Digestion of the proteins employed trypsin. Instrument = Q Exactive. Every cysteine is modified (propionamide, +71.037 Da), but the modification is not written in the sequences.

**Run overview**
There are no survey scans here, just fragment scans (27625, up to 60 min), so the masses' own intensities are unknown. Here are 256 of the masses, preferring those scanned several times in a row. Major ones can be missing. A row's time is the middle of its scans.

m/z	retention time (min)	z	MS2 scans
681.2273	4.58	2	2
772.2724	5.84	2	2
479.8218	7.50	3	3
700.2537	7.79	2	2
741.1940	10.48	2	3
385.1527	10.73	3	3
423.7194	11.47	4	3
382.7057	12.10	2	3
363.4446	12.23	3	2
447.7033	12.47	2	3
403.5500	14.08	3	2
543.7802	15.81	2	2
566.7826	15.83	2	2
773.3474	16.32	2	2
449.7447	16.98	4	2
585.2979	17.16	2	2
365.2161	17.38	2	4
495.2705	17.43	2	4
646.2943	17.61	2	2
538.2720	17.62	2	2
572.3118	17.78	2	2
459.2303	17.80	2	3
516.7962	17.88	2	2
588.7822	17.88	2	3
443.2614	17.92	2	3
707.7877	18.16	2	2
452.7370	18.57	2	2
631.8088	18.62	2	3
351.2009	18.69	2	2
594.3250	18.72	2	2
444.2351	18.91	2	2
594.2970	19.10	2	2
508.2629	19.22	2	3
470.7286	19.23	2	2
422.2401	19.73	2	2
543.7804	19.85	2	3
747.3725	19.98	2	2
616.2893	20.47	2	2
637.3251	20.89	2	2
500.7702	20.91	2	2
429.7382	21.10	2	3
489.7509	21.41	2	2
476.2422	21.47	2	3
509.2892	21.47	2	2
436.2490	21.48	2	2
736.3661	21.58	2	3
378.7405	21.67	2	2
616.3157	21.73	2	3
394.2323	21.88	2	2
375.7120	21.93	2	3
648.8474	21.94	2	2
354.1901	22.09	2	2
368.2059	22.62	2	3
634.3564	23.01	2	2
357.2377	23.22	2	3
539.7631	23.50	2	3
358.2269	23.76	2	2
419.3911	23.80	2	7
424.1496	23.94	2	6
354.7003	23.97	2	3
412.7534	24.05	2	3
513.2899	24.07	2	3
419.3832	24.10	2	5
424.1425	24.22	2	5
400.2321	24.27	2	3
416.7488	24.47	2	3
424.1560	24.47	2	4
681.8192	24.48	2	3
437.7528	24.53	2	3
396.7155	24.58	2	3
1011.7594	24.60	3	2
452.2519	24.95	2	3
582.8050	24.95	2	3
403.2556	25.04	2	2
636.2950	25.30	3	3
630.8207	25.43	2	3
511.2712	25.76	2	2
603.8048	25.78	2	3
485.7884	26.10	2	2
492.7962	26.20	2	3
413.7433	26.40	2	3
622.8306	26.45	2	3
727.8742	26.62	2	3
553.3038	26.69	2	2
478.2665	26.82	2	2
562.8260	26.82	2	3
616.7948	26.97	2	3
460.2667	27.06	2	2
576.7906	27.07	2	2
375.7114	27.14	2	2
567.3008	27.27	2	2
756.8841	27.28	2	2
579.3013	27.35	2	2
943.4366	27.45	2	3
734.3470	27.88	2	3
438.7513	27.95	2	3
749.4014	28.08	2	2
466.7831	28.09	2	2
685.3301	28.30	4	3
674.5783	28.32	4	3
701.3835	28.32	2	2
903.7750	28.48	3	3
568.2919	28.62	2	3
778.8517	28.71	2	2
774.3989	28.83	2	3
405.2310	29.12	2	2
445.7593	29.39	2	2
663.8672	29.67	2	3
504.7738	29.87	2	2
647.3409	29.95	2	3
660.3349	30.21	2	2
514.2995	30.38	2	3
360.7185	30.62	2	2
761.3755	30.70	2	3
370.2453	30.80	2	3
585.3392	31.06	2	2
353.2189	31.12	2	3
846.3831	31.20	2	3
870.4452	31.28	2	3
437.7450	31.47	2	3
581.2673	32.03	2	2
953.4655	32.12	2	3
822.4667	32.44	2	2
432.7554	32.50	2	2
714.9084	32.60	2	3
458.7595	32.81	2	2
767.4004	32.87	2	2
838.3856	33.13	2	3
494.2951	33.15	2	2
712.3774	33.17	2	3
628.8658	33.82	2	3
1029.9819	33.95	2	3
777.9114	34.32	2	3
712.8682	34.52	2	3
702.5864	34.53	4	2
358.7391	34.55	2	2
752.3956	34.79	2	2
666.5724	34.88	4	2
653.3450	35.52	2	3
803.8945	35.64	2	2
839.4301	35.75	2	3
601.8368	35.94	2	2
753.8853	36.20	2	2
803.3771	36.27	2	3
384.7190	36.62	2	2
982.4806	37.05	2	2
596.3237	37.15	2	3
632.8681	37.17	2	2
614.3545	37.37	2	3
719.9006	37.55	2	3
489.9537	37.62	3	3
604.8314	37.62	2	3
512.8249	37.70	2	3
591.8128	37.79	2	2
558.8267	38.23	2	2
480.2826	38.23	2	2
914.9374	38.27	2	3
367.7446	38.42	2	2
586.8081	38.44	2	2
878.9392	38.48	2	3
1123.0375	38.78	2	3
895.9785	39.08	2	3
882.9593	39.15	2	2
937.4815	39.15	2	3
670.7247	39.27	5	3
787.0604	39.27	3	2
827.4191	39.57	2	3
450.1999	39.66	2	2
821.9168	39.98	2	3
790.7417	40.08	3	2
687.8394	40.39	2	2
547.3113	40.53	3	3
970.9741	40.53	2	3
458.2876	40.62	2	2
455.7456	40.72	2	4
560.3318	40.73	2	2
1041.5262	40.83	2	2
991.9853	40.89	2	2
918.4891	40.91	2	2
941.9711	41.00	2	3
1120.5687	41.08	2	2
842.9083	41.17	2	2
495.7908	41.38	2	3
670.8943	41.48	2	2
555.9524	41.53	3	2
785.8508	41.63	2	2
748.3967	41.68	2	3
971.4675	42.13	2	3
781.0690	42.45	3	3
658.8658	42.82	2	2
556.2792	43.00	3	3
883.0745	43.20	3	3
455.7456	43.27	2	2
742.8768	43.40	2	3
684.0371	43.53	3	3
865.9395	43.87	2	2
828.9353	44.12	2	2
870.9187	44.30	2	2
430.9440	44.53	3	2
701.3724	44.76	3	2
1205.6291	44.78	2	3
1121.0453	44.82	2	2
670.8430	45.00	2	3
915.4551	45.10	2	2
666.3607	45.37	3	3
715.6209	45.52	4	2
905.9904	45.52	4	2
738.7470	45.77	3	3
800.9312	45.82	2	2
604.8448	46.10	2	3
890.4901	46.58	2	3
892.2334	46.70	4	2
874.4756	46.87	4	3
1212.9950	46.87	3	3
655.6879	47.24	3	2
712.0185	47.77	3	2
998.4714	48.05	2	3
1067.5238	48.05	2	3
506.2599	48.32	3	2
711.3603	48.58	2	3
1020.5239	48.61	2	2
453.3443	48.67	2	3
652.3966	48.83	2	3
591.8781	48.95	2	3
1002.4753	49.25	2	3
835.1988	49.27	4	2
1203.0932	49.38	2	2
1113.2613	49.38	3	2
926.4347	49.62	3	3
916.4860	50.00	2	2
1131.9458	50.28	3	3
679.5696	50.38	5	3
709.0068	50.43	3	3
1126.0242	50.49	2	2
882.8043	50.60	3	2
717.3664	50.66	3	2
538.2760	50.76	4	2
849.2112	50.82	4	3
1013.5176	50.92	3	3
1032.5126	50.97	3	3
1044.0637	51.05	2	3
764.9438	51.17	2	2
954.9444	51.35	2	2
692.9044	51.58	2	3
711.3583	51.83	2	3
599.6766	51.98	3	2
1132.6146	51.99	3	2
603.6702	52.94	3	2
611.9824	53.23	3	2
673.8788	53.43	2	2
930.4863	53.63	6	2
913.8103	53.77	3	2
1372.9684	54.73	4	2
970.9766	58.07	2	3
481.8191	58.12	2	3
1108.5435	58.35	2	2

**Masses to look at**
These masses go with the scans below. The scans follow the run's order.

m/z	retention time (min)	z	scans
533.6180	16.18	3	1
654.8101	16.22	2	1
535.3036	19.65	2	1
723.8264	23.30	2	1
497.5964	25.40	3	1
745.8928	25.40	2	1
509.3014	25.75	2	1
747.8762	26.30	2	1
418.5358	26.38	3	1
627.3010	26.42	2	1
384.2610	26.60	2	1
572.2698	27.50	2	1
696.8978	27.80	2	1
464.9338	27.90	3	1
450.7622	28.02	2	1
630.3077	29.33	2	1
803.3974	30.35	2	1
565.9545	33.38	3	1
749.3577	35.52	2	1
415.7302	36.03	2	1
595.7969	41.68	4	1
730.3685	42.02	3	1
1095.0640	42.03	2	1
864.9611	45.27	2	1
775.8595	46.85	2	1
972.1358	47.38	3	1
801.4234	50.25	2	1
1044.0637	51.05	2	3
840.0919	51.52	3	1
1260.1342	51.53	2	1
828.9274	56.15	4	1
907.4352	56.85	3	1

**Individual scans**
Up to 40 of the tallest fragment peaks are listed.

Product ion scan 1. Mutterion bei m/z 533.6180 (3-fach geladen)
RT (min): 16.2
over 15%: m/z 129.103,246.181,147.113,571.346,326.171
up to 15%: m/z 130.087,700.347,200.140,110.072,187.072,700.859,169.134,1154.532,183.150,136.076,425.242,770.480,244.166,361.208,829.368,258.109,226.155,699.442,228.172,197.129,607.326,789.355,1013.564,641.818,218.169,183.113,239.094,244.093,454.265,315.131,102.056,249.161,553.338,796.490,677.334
First choice: AKGEAENEAKPIDVK, probability 99%
Peaks accounted for: 102.06 is imm(E), 129.10 is y1-H2O, 130.09 is y1-NH3, 147.11 is y1, 183.11 is b2-NH3, 200.14 is b2, 228.17 is y2-H2O, 246.18 is y2, 258.11 is GEA internal, 315.13 is AEN internal, 326.17 is PID internal, 361.21 is y3, 425.24 is PIDV internal, 454.27 is KPID internal, 553.34 is y5-H2O, 571.35 is y5, 607.33 is y11++, 677.33 is b13++, 699.44 is y6, 770.48 is y7, 829.37 is b8, 1013.56 is y9

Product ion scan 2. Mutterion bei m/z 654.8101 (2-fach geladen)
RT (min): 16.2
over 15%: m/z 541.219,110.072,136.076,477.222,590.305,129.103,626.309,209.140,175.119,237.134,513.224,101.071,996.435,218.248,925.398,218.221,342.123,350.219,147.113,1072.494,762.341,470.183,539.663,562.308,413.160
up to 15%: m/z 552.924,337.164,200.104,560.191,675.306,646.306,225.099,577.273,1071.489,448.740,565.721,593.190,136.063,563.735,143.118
First choice: IAQAYSNADGGNK, probability 85%
Peaks accounted for: 101.07 is imm(Q), 129.10 is y1-H2O, 136.08 is imm(Y), 147.11 is y1, 646.31 is prec-NH3++, 675.31 is y7, 762.34 is y8, 925.40 is y9, 996.44 is y10

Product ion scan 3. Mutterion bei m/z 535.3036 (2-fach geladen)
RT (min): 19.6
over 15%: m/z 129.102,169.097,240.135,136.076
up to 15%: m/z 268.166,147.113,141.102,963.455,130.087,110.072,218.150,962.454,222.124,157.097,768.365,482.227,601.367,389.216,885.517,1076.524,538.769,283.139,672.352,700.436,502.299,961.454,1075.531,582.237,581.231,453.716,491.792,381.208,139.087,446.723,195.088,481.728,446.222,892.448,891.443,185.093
First choice: SPGQVVIAGNK, probability 99%
Peaks accounted for: 129.10 is y1-H2O, 130.09 is y1-NH3, 147.11 is y1, 157.10 is a2, 185.09 is b2, 389.22 is y4, 491.79 is y10++, 502.30 is y5, 601.37 is y6, 700.44 is y7, 885.52 is y9

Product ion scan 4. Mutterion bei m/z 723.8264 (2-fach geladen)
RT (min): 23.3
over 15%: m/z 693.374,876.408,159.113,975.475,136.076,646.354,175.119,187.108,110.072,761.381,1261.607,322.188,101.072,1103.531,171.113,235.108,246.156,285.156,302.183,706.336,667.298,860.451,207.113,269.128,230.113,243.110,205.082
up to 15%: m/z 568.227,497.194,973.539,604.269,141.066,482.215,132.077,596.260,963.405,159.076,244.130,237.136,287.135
First choice: LGNQANNMHVYAD, probability 70%
Peaks accounted for: 101.07 is imm(Q), 110.07 is imm(H), 136.08 is imm(Y), 171.11 is b2, 205.08 is y2, 285.16 is b3, 482.22 is b9-NH3++, 604.27 is y5, 963.41 is y8

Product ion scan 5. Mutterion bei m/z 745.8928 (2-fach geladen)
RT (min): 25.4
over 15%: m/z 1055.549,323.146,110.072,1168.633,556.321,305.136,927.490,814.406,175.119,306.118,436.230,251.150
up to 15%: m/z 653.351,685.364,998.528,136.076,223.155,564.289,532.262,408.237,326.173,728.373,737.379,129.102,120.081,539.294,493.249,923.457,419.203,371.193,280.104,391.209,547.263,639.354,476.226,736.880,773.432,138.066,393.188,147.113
First choice: ANHLGAIEEPGNLR, probability 98%
Peaks accounted for: 110.07 is imm(H), 175.12 is y1, 223.16 is HL-CO internal, 251.15 is HL internal, 305.14 is b3-H2O, 306.12 is b3-NH3, 323.15 is b3, 371.19 is GAIE internal, 408.24 is a4, 419.20 is b4-NH3, 436.23 is b4, 476.23 is b5-NH3, 493.25 is b5, 539.29 is y5-NH3, 547.26 is b6-NH3, 556.32 is y5, 564.29 is b6, 653.35 is y12++, 685.36 is y6, 736.88 is prec-H2O++, 737.38 is prec-NH3++, 814.41 is y7, 927.49 is y8, 998.53 is y9, 1055.55 is y10, 1168.63 is y11

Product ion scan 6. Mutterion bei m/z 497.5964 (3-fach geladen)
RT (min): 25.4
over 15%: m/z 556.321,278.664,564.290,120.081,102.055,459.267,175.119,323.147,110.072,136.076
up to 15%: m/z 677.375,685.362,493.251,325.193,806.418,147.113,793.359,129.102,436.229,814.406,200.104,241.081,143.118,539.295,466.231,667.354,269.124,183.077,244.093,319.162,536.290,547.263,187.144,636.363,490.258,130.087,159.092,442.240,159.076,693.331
Same neutral mass as scan 5, in a different charge state and at about the same time. The peaks in common include that scan's b3, b4, b5, b6, y1, y5, y6 and y7.
First choice: ANHLGAIEEPGNLR, probability 99%
Peaks accounted for: 102.06 is imm(E), 110.07 is imm(H), 175.12 is y1, 269.12 is PGN internal, 278.66 is y5++, 323.15 is b3, 436.23 is b4, 442.24 is y4-NH3, 459.27 is y4, 493.25 is b5, 539.30 is y5-NH3, 547.26 is b6-NH3, 556.32 is y5, 564.29 is b6, 667.35 is y6-H2O, 677.38 is b7, 685.36 is y6, 806.42 is b8, 814.41 is y7

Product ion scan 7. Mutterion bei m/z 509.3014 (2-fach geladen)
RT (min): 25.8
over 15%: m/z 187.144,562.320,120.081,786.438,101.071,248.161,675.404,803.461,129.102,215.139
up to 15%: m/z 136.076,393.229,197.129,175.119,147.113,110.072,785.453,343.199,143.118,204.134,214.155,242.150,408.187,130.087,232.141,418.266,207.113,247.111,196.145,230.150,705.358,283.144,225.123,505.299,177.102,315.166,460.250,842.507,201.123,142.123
First choice: TIQIGSGITK, probability 99%
Peaks accounted for: 101.07 is imm(Q), 129.10 is y1-H2O, 130.09 is y1-NH3, 147.11 is y1, 187.14 is a2, 197.13 is b2-H2O, 214.16 is IQ-CO internal, 215.14 is b2, 230.15 is y2-H2O, 242.15 is IQ internal, 248.16 is y2, 315.17 is IGSG internal, 343.20 is b3, 393.23 is y8-H2O++, 418.27 is y4, 505.30 is y5, 562.32 is y6, 675.40 is y7, 785.45 is y8-H2O, 786.44 is y8-NH3, 803.46 is y8

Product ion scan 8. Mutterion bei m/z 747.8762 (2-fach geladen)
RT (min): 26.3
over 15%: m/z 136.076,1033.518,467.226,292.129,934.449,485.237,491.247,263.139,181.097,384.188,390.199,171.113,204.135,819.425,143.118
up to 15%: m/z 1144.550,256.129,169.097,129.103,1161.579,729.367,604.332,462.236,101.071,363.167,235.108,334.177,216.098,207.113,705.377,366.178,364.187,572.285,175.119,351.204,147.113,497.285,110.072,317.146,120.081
First choice: VAYQVDNTLTGEGK, probability 99%
Peaks accounted for: 101.07 is imm(Q), 129.10 is y1-H2O, 136.08 is imm(Y), 143.12 is a2, 147.11 is y1, 171.11 is b2, 204.14 is y2, 207.11 is AY-CO internal, 216.10 is NT internal, 235.11 is AY internal, 292.13 is YQ internal, 334.18 is b3, 363.17 is AYQ internal, 390.20 is y4, 462.24 is b4, 491.25 is y5, 572.29 is y11-H2O++, 604.33 is y6, 705.38 is y7, 819.43 is y8, 934.45 is y9, 1033.52 is y10, 1161.58 is y11

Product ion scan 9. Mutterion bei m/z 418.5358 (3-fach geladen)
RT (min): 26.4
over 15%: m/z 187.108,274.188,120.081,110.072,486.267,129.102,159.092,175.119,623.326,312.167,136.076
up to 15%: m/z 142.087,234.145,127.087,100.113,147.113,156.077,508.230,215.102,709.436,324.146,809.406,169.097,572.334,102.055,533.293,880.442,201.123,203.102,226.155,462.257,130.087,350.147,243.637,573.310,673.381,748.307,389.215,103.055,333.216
First choice: DVETWHPDVR, probability 99%
Peaks accounted for: 102.06 is imm(E), 110.07 is imm(H), 159.09 is imm(W), 175.12 is y1, 187.11 is a2, 215.10 is b2, 243.64 is y4++, 274.19 is y2, 312.17 is y5++, 324.15 is WH internal, 350.15 is HPD internal, 389.22 is y3, 486.27 is y4, 623.33 is y5, 809.41 is y6

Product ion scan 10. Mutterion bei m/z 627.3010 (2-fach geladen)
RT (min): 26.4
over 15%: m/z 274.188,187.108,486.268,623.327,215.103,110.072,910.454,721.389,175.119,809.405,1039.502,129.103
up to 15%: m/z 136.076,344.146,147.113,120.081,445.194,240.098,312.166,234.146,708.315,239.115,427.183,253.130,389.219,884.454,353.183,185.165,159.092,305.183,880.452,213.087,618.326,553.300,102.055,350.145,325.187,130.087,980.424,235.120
The same neutral mass as scan 9, at another charge and at about the same time. The peaks in common include scan 9's b2, y1, y2, y3, y4, y5, y5++ and y6.
First choice: DVETWHPDVR, probability 99%
Peaks accounted for: 102.06 is imm(E), 110.07 is imm(H), 159.09 is imm(W), 175.12 is y1, 187.11 is a2, 213.09 is PD internal, 215.10 is b2, 235.12 is HP internal, 274.19 is y2, 312.17 is y5++, 344.15 is b3, 350.15 is HPD internal, 389.22 is y3, 427.18 is b4-H2O, 445.19 is b4, 486.27 is y4, 623.33 is y5, 809.41 is y6, 910.45 is y7, 1039.50 is y8

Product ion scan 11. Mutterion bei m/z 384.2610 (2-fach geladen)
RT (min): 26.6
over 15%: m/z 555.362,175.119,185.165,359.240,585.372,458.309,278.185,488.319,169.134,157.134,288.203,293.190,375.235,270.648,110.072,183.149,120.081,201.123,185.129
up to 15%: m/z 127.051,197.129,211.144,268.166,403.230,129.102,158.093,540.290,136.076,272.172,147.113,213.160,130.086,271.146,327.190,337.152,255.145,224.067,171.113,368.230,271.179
First choice: VIPVAIR, probability 95%
Peaks accounted for: 157.13 is AI-CO internal, 158.09 is y1-NH3, 169.13 is PV-CO internal, 171.11 is VA internal, 175.12 is y1, 183.15 is IP-CO internal, 185.13 is AI internal, 185.17 is a2, 197.13 is PV internal, 211.14 is IP internal, 213.16 is b2, 268.17 is PVA internal, 271.18 is y2-NH3, 278.19 is y5++, 288.20 is y2, 359.24 is y3, 458.31 is y4, 555.36 is y5

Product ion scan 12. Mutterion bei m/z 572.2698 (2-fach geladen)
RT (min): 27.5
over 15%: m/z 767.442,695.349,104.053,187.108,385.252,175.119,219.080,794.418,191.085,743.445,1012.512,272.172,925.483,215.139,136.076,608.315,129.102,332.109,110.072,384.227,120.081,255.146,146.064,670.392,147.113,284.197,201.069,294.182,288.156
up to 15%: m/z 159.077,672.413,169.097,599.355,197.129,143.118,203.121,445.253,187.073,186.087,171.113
First choice: MSMVSYAAGAR, probability 99%
Peaks accounted for: 104.05 is imm(M), 136.08 is imm(Y), 175.12 is y1, 191.09 is a2, 201.07 is b2-H2O, 219.08 is b2, 332.11 is b3-H2O, 445.25 is y5, 608.32 is y6, 695.35 is y7, 794.42 is y8

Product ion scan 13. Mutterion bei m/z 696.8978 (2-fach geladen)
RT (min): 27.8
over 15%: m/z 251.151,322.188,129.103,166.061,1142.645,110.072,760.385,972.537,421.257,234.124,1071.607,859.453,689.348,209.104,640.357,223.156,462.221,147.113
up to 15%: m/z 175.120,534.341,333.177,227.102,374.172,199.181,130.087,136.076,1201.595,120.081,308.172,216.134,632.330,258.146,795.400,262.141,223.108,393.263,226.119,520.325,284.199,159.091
First choice: IHAVLVAGGIEADK, probability 99%
Peaks accounted for: 110.07 is imm(H), 129.10 is y1-H2O, 130.09 is y1-NH3, 147.11 is y1, 209.10 is HA internal, 223.16 is a2, 251.15 is b2, 262.14 is y2, 284.20 is AVL internal, 308.17 is HAV internal, 322.19 is b3, 333.18 is y3, 393.26 is a4, 421.26 is b4, 462.22 is y4, 534.34 is b5, 632.33 is y6, 640.36 is y13++, 689.35 is y7, 760.39 is y8, 859.45 is y9, 972.54 is y10, 1071.61 is y11, 1142.65 is y12

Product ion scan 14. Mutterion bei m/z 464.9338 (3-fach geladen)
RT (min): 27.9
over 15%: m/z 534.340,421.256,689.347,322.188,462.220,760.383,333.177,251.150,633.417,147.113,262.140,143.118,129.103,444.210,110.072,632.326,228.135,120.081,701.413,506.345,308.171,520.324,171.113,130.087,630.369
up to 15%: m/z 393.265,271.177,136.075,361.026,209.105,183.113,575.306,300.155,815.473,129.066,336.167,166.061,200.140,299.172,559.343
The same neutral mass as scan 13, at another charge and at about the same time. The peaks in common include scan 13's b5, y1, y2, y3, y4, y6, y7 and y8.
First choice: IHAVLVAGGIEADK, probability 99%
Peaks accounted for: 110.07 is imm(H), 129.07 is AG internal, 129.10 is y1-H2O, 130.09 is y1-NH3, 143.12 is AV-CO internal, 147.11 is y1, 171.11 is AV internal, 209.11 is HA internal, 228.14 is VAG internal, 251.15 is b2, 262.14 is y2, 299.17 is AGGI internal, 300.16 is GIE internal, 308.17 is HAV internal, 322.19 is b3, 333.18 is y3, 421.26 is b4, 444.21 is y4-H2O, 462.22 is y4, 506.35 is a5, 534.34 is b5, 575.31 is y5, 632.33 is y6, 689.35 is y7, 760.38 is y8

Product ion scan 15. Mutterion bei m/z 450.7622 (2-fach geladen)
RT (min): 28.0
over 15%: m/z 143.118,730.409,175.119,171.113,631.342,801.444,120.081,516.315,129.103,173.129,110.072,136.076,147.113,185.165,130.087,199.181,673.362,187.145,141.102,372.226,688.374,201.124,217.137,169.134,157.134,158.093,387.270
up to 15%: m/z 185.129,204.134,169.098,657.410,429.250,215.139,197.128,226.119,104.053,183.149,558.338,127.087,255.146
First choice: VAVDELVR, probability 99%
Peaks accounted for: 143.12 is a2, 158.09 is y1-NH3, 171.11 is b2, 175.12 is y1, 387.27 is y3, 516.32 is y4, 631.34 is y5, 730.41 is y6, 801.44 is y7

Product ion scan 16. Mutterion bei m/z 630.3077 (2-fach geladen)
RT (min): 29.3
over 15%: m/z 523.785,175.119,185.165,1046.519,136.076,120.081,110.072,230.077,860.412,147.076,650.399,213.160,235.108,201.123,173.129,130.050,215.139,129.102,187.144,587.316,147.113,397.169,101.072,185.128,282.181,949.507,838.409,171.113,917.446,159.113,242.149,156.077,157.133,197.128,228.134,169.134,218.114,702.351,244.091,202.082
First choice: DNIADFVNHSK, probability 30%
Peaks accounted for: 110.07 is imm(H), 120.08 is imm(F), 129.10 is y1-H2O, 147.11 is y1, 202.08 is a2, 230.08 is b2, 397.17 is b4-NH3, 917.45 is y8

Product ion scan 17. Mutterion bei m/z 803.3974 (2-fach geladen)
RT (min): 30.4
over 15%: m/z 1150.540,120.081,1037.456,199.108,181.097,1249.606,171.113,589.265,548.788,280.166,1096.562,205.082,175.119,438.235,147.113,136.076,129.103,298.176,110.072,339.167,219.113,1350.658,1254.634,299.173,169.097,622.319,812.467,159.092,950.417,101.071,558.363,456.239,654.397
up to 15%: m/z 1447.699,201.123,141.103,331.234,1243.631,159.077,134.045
First choice: GTPTVISRPESEFAD, probability 99%
Peaks accounted for: 120.08 is imm(F), 134.05 is y1, 159.08 is b2, 171.11 is TP-CO internal, 181.10 is TP-H2O internal, 199.11 is TP internal, 201.12 is TV internal, 205.08 is y2, 219.11 is FA internal, 280.17 is PTV-H2O internal, 298.18 is PTV internal, 339.17 is b4-H2O, 438.24 is b5-H2O, 654.40 is PTVISR internal, 812.47 is b8, 950.42 is y8, 1037.46 is y9, 1150.54 is y10, 1249.61 is y11, 1254.63 is b12, 1350.66 is y12, 1447.70 is y13

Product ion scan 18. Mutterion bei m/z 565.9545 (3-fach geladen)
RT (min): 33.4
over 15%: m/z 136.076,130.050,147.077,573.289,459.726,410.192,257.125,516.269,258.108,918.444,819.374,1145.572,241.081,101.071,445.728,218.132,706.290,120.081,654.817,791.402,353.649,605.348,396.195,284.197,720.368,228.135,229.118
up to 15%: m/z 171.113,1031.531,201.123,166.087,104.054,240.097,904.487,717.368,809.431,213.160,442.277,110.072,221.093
First choice: TTNHHDIVLNYLQQ, probability 99%
Peaks accounted for: 101.07 is imm(Q), 110.07 is imm(H), 130.05 is y1-NH3, 136.08 is imm(Y), 147.08 is y1, 213.16 is IV internal, 228.14 is LN internal, 257.13 is y2-H2O, 258.11 is y2-NH3, 353.65 is b6++, 410.19 is b7++, 459.73 is b8++, 516.27 is b9++, 573.29 is b10++, 654.82 is b11++, 706.29 is b6, 819.37 is b7, 918.44 is b8, 1031.53 is b9, 1145.57 is b10
Likely co-fragmented peptide: IDLADYPAVR [z=2] - 229.12 is b2, 442.28 is y4, 720.37 is y6, 791.40 is y7, 904.49 is y8

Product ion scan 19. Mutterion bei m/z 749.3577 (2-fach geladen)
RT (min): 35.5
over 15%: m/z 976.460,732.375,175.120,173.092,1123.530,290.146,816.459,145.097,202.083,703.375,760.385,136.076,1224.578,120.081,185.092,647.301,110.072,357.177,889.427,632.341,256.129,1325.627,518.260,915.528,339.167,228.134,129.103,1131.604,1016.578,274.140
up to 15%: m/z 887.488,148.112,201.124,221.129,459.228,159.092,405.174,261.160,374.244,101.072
First choice: TATTFSELELDDR, probability 99%
Peaks accounted for: 120.08 is imm(F), 145.10 is a2, 173.09 is b2, 175.12 is y1, 256.13 is b3-H2O, 274.14 is b3, 290.15 is y2, 357.18 is b4-H2O, 405.17 is y3, 518.26 is y4, 647.30 is y5, 760.39 is y6, 889.43 is y7, 976.46 is y8, 1123.53 is y9, 1224.58 is y10, 1325.63 is y11

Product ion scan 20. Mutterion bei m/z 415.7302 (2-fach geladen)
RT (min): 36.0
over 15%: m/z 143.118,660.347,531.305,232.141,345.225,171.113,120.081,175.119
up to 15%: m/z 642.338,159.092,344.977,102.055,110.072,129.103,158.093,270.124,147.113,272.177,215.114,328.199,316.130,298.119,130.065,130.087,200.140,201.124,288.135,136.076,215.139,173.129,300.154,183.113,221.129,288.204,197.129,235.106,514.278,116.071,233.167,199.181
First choice: GLEWIGR, probability 99%
Peaks accounted for: 102.06 is imm(E), 143.12 is a2, 158.09 is y1-NH3, 159.09 is imm(W), 171.11 is b2, 175.12 is y1, 215.11 is y2-NH3, 232.14 is y2, 288.14 is EW-CO internal, 298.12 is EW-H2O internal, 300.15 is b3, 316.13 is EW internal, 328.20 is y3-NH3, 345.23 is y3, 514.28 is y4-NH3, 531.31 is y4, 642.34 is y5-H2O, 660.35 is y5

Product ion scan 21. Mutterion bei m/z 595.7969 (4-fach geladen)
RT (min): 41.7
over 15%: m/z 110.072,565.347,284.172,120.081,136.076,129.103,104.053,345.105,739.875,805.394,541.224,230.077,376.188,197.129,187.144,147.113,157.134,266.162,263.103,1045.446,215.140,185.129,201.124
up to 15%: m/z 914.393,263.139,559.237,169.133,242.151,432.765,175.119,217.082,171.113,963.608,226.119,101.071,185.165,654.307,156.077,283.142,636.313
First choice: NDDITLVMGVNDHLYDPALHK, probability 90%
Peaks accounted for: 104.05 is imm(M), 110.07 is imm(H), 129.10 is y1-H2O, 136.08 is imm(Y), 147.11 is y1, 157.13 is AL-CO internal, 185.13 is AL internal, 187.14 is IT-CO internal, 197.13 is IT-H2O internal, 215.14 is IT internal, 230.08 is b2, 266.16 is y2-H2O, 284.17 is y2, 345.11 is b3, 541.22 is b5-H2O, 559.24 is b5, 565.35 is y5, 654.31 is b6-H2O, 739.88 is y13++, 805.39 is y14++

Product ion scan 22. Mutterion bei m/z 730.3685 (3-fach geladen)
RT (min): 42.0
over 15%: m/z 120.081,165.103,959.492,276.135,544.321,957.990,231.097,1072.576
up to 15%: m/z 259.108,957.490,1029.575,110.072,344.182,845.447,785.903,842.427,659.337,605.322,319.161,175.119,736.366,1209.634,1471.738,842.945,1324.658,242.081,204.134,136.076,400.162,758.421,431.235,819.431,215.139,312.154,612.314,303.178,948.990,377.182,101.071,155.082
First choice: FQTEIVFDHINSVDLQQR, probability 99%
Peaks accounted for: 101.07 is imm(Q), 110.07 is imm(H), 120.08 is imm(F), 175.12 is y1, 231.10 is TE internal, 259.11 is b2-NH3, 276.14 is b2, 303.18 is y2, 344.18 is TEI internal, 377.18 is b3, 400.16 is FDH internal, 431.24 is y3, 544.32 is y4, 605.32 is y10++, 736.37 is y12++, 758.42 is y6, 785.90 is y13++, 845.45 is y7, 957.49 is y16++, 957.99 is y16++ iso1, 959.49 is y8, 1072.58 is y9, 1209.63 is y10, 1324.66 is y11, 1471.74 is y12

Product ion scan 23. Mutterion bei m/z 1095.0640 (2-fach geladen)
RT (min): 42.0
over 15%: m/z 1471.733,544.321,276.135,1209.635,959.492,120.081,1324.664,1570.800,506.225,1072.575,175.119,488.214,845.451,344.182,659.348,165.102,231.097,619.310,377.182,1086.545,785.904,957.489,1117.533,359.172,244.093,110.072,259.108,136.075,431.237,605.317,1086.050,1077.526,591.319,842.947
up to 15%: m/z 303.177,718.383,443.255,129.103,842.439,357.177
Same neutral mass as scan 22, in a different charge state and at about the same time. Recurring here: scan 22's y8, y9, y10, y10++, y11, y12, y13++ and y16++.
First choice: FQTEIVFDHINSVDLQQR, probability 90%
Peaks accounted for: 110.07 is imm(H), 120.08 is imm(F), 175.12 is y1, 231.10 is TE internal, 259.11 is b2-NH3, 276.14 is b2, 303.18 is y2, 344.18 is TEI internal, 357.18 is DLQ internal, 359.17 is b3-H2O, 377.18 is b3, 431.24 is y3, 488.21 is b4-H2O, 506.23 is b4, 544.32 is y4, 605.32 is y10++, 619.31 is b5, 659.35 is y5, 718.38 is b6, 785.90 is y13++, 842.44 is y14++, 842.95 is y14++ iso1, 845.45 is y7, 957.49 is y16++, 959.49 is y8, 1072.58 is y9, 1086.05 is prec-H2O++, 1086.55 is prec-NH3++, 1117.53 is b9, 1209.64 is y10, 1324.66 is y11, 1471.73 is y12, 1570.80 is y13

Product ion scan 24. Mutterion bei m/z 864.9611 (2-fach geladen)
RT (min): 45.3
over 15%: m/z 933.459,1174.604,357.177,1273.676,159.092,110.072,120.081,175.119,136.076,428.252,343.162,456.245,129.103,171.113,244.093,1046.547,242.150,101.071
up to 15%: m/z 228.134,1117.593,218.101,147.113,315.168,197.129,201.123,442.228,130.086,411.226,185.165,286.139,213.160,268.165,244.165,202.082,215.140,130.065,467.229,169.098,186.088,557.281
First choice: LGADVVGAIPHFEFTR, probability 99%
Peaks accounted for: 110.07 is imm(H), 120.08 is imm(F), 171.11 is b2, 175.12 is y1, 228.13 is VGA internal, 242.15 is b3, 244.09 is GAD internal, 286.14 is ADV internal, 343.16 is GADV internal, 357.18 is b4, 428.25 is a5, 456.25 is b5, 933.46 is y7, 1046.55 is y8, 1117.59 is y9, 1174.60 is y10, 1273.68 is y11

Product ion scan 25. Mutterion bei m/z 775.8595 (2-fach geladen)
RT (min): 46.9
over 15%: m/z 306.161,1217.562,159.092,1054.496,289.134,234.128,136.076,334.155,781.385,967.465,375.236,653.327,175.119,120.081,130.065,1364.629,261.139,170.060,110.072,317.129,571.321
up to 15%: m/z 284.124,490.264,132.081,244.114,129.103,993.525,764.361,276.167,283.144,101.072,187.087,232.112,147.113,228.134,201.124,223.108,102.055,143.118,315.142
First choice: WFYSWQYDVTR, probability 99%
Peaks accounted for: 101.07 is imm(Q), 120.08 is imm(F), 136.08 is imm(Y), 159.09 is imm(W), 175.12 is y1, 201.12 is VT internal, 276.17 is y2, 306.16 is a2, 334.16 is b2, 375.24 is y3, 490.26 is y4, 653.33 is y5, 764.36 is y6-NH3, 781.39 is y6, 967.47 is y7, 1054.50 is y8, 1217.56 is y9, 1364.63 is y10

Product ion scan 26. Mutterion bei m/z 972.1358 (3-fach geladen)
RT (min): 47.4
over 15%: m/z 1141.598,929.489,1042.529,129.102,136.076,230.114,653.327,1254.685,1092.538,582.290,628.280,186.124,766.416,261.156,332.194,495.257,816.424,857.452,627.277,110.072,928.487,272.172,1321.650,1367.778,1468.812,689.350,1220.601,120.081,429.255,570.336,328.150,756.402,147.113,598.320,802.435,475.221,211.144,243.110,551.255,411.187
First choice: DSGKPIFAIGDSYNQTQYYLASYANK, probability 99%
Peaks accounted for: 120.08 is imm(F), 129.10 is y1-H2O, 136.08 is imm(Y), 147.11 is y1, 186.12 is GK internal, 211.14 is PI internal, 230.11 is QT internal, 243.11 is NQ internal, 261.16 is y2, 332.19 is y3, 495.26 is y4, 582.29 is y5, 598.32 is b6, 653.33 is y6, 766.42 is y7, 816.42 is b8, 1092.54 is y9, 1220.60 is y10, 1321.65 is y11

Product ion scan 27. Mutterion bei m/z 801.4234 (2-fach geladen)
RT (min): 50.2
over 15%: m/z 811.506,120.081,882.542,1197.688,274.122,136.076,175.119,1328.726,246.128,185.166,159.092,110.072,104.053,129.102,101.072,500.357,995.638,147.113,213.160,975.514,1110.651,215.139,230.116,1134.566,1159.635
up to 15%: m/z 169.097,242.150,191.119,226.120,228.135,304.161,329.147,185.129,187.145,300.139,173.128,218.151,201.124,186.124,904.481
First choice: VCMSDLAPVDLVIR, probability 99%
Peaks accounted for: 104.05 is imm(M), 169.10 is AP internal, 175.12 is y1, 185.13 is LA internal, 185.17 is LV-CO internal, 213.16 is LV internal, 246.13 is a2, 274.12 is b2, 500.36 is y4, 811.51 is y7, 882.54 is y8, 1110.65 is y10, 1197.69 is y11, 1328.73 is y12

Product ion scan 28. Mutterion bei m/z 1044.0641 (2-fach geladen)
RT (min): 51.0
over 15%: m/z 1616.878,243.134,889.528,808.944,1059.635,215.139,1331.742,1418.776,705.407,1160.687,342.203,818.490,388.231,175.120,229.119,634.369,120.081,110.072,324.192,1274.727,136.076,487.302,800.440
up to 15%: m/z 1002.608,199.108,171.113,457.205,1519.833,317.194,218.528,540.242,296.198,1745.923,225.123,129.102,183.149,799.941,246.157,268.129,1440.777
First choice: ELVEPTSGNTGIALAFVAAAR, probability 99%
Peaks accounted for: 120.08 is imm(F), 171.11 is GI internal, 175.12 is y1, 199.11 is PT internal, 215.14 is a2, 225.12 is b2-H2O, 229.12 is VE internal, 243.13 is b2, 246.16 is y2, 317.19 is y3, 324.19 is b3-H2O, 342.20 is b3, 388.23 is y4, 457.21 is PTSGN internal, 487.30 is y5, 634.37 is y6, 705.41 is y7, 799.94 is y17-H2O++, 800.44 is y17-H2O++ iso1, 808.94 is y17++, 818.49 is y8, 889.53 is y9, 1002.61 is y10, 1059.64 is y11, 1160.69 is y12, 1274.73 is y13, 1331.74 is y14, 1418.78 is y15, 1519.83 is y16, 1616.88 is y17, 1745.92 is y18

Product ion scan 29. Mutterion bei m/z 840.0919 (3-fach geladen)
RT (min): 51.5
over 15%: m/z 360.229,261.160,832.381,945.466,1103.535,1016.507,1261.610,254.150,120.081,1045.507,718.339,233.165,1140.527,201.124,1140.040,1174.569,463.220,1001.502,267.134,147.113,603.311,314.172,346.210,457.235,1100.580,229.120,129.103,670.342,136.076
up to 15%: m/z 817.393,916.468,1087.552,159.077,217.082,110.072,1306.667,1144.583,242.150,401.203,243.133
First choice: ASLESTVEVEVLSASALNDEQQAK, probability 99%
Peaks accounted for: 129.10 is y1-H2O, 147.11 is y1, 159.08 is b2, 201.12 is y2-NH3, 217.08 is ES internal, 229.12 is VE internal, 243.13 is LE internal, 254.15 is b3-H2O, 346.21 is y3, 401.20 is b4, 603.31 is y5, 670.34 is b7-H2O, 718.34 is y6, 817.39 is b8, 832.38 is y7, 916.47 is b9, 945.47 is y8, 1016.51 is y9, 1045.51 is b10, 1103.54 is y10, 1144.58 is b11, 1174.57 is y11, 1261.61 is y12

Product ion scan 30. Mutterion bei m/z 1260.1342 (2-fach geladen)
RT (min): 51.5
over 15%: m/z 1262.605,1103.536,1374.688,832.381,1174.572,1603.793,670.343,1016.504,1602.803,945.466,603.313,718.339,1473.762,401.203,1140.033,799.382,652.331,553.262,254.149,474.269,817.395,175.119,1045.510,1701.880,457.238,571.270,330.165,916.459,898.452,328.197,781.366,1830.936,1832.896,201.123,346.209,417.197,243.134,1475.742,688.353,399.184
First choice: ASLESTVEVEVLSASALNDEQQAK picked at isotope +1, probability 99%
Peaks accounted for: 201.12 is y2-NH3, 243.13 is LE internal, 254.15 is b3-H2O, 328.20 is y3-H2O, 330.17 is SLE internal, 346.21 is y3, 401.20 is b4, 417.20 is SLES internal, 457.24 is y4-NH3, 474.27 is y4, 571.27 is b6-H2O, 603.31 is y5, 670.34 is b7-H2O, 688.35 is b7, 718.34 is y6, 799.38 is b8-H2O, 817.40 is b8, 832.38 is y7, 898.45 is b9-H2O, 916.46 is b9, 945.47 is y8, 1016.50 is y9, 1045.51 is b10, 1103.54 is y10, 1174.57 is y11, 1374.69 is y13, 1473.76 is y14, 1602.80 is y15, 1701.88 is y16

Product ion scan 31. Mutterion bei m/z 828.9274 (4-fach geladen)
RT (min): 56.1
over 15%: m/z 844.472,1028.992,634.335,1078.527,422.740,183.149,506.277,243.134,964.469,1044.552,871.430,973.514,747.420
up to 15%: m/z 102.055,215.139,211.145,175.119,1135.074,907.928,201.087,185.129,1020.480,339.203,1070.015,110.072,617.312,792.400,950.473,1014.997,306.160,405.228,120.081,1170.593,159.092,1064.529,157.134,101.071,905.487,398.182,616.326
First choice: LEVNQAHLLDELDHNWEVLAEPIQTVMR, probability 99%
Peaks accounted for: 101.07 is imm(Q), 102.06 is imm(E), 110.07 is imm(H), 157.13 is LA-CO internal, 159.09 is imm(W), 175.12 is y1, 183.15 is PI-CO internal, 185.13 is LA internal, 201.09 is AE internal, 211.15 is PI internal, 215.14 is a2, 243.13 is b2, 306.16 is y2, 339.20 is PIQ internal, 405.23 is y3, 422.74 is y7++, 506.28 is y4, 616.33 is y5-H2O, 617.31 is y5-NH3, 634.34 is y5, 747.42 is y6, 792.40 is b7, 844.47 is y7, 871.43 is b15++, 905.49 is b8, 964.47 is b16++, 973.51 is y8, 1020.48 is b17-NH3++, 1028.99 is b17++, 1044.55 is y9, 1070.02 is b18-NH3++, 1078.53 is b18++, 1135.07 is b19++, 1170.59 is b20++

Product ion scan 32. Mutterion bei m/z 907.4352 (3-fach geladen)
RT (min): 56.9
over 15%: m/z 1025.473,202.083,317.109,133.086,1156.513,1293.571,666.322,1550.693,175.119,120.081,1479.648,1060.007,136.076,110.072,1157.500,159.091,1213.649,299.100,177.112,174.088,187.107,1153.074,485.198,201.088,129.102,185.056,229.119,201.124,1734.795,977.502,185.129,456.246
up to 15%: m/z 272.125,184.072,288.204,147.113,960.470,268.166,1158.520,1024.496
First choice: NSDVSVAEAIAIAWHMPFDAEQYR, probability 99%
Peaks accounted for: 110.07 is imm(H), 120.08 is imm(F), 136.08 is imm(Y), 159.09 is imm(W), 174.09 is a2, 175.12 is y1, 184.07 is b2-H2O, 185.06 is b2-NH3, 185.13 is AI internal, 187.11 is VS internal, 201.09 is AE internal, 202.08 is b2, 272.13 is AEA internal, 299.10 is b3-H2O, 317.11 is b3, 485.20 is b5-H2O, 666.32 is y5, 1024.50 is y17++, 1025.47 is y8, 1060.01 is y18++, 1156.51 is y9, 1293.57 is y10, 1479.65 is y11, 1550.69 is y12, 1734.80 is y14

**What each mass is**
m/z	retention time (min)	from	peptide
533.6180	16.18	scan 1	AKGEAENEAKPIDVK
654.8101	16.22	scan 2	IAQAYSNADGGNK
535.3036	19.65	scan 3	SPGQVVIAGNK
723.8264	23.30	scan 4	LGNQANNMHVYAD (uncertain)
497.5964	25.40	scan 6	ANHLGAIEEPGNLR
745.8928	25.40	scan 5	ANHLGAIEEPGNLR
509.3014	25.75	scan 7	TIQIGSGITK
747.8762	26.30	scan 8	VAYQVDNTLTGEGK
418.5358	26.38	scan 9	DVETWHPDVR
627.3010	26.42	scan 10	DVETWHPDVR
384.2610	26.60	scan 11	VIPVAIR
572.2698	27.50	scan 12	MSMVSYAAGAR
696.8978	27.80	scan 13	IHAVLVAGGIEADK
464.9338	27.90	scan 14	IHAVLVAGGIEADK
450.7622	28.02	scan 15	VAVDELVR
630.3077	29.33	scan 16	DNIADFVNHSK (only a guess)
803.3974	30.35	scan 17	GTPTVISRPESEFAD
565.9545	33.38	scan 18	TTNHHDIVLNYLQQ
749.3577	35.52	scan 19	TATTFSELELDDR
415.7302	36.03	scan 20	GLEWIGR
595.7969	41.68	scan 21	NDDITLVMGVNDHLYDPALHK
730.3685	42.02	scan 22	FQTEIVFDHINSVDLQQR
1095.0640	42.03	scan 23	FQTEIVFDHINSVDLQQR
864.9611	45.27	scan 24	LGADVVGAIPHFEFTR
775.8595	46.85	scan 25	WFYSWQYDVTR
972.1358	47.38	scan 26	DSGKPIFAIGDSYNQTQYYLASYANK
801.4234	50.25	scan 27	VCMSDLAPVDLVIR
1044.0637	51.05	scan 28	ELVEPTSGNTGIALAFVAAAR
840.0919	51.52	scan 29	ASLESTVEVEVLSASALNDEQQAK
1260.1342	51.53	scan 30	ASLESTVEVEVLSASALNDEQQAK picked at isotope +1
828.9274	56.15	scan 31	LEVNQAHLLDELDHNWEVLAEPIQTVMR
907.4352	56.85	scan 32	NSDVSVAEAIAIAWHMPFDAEQYR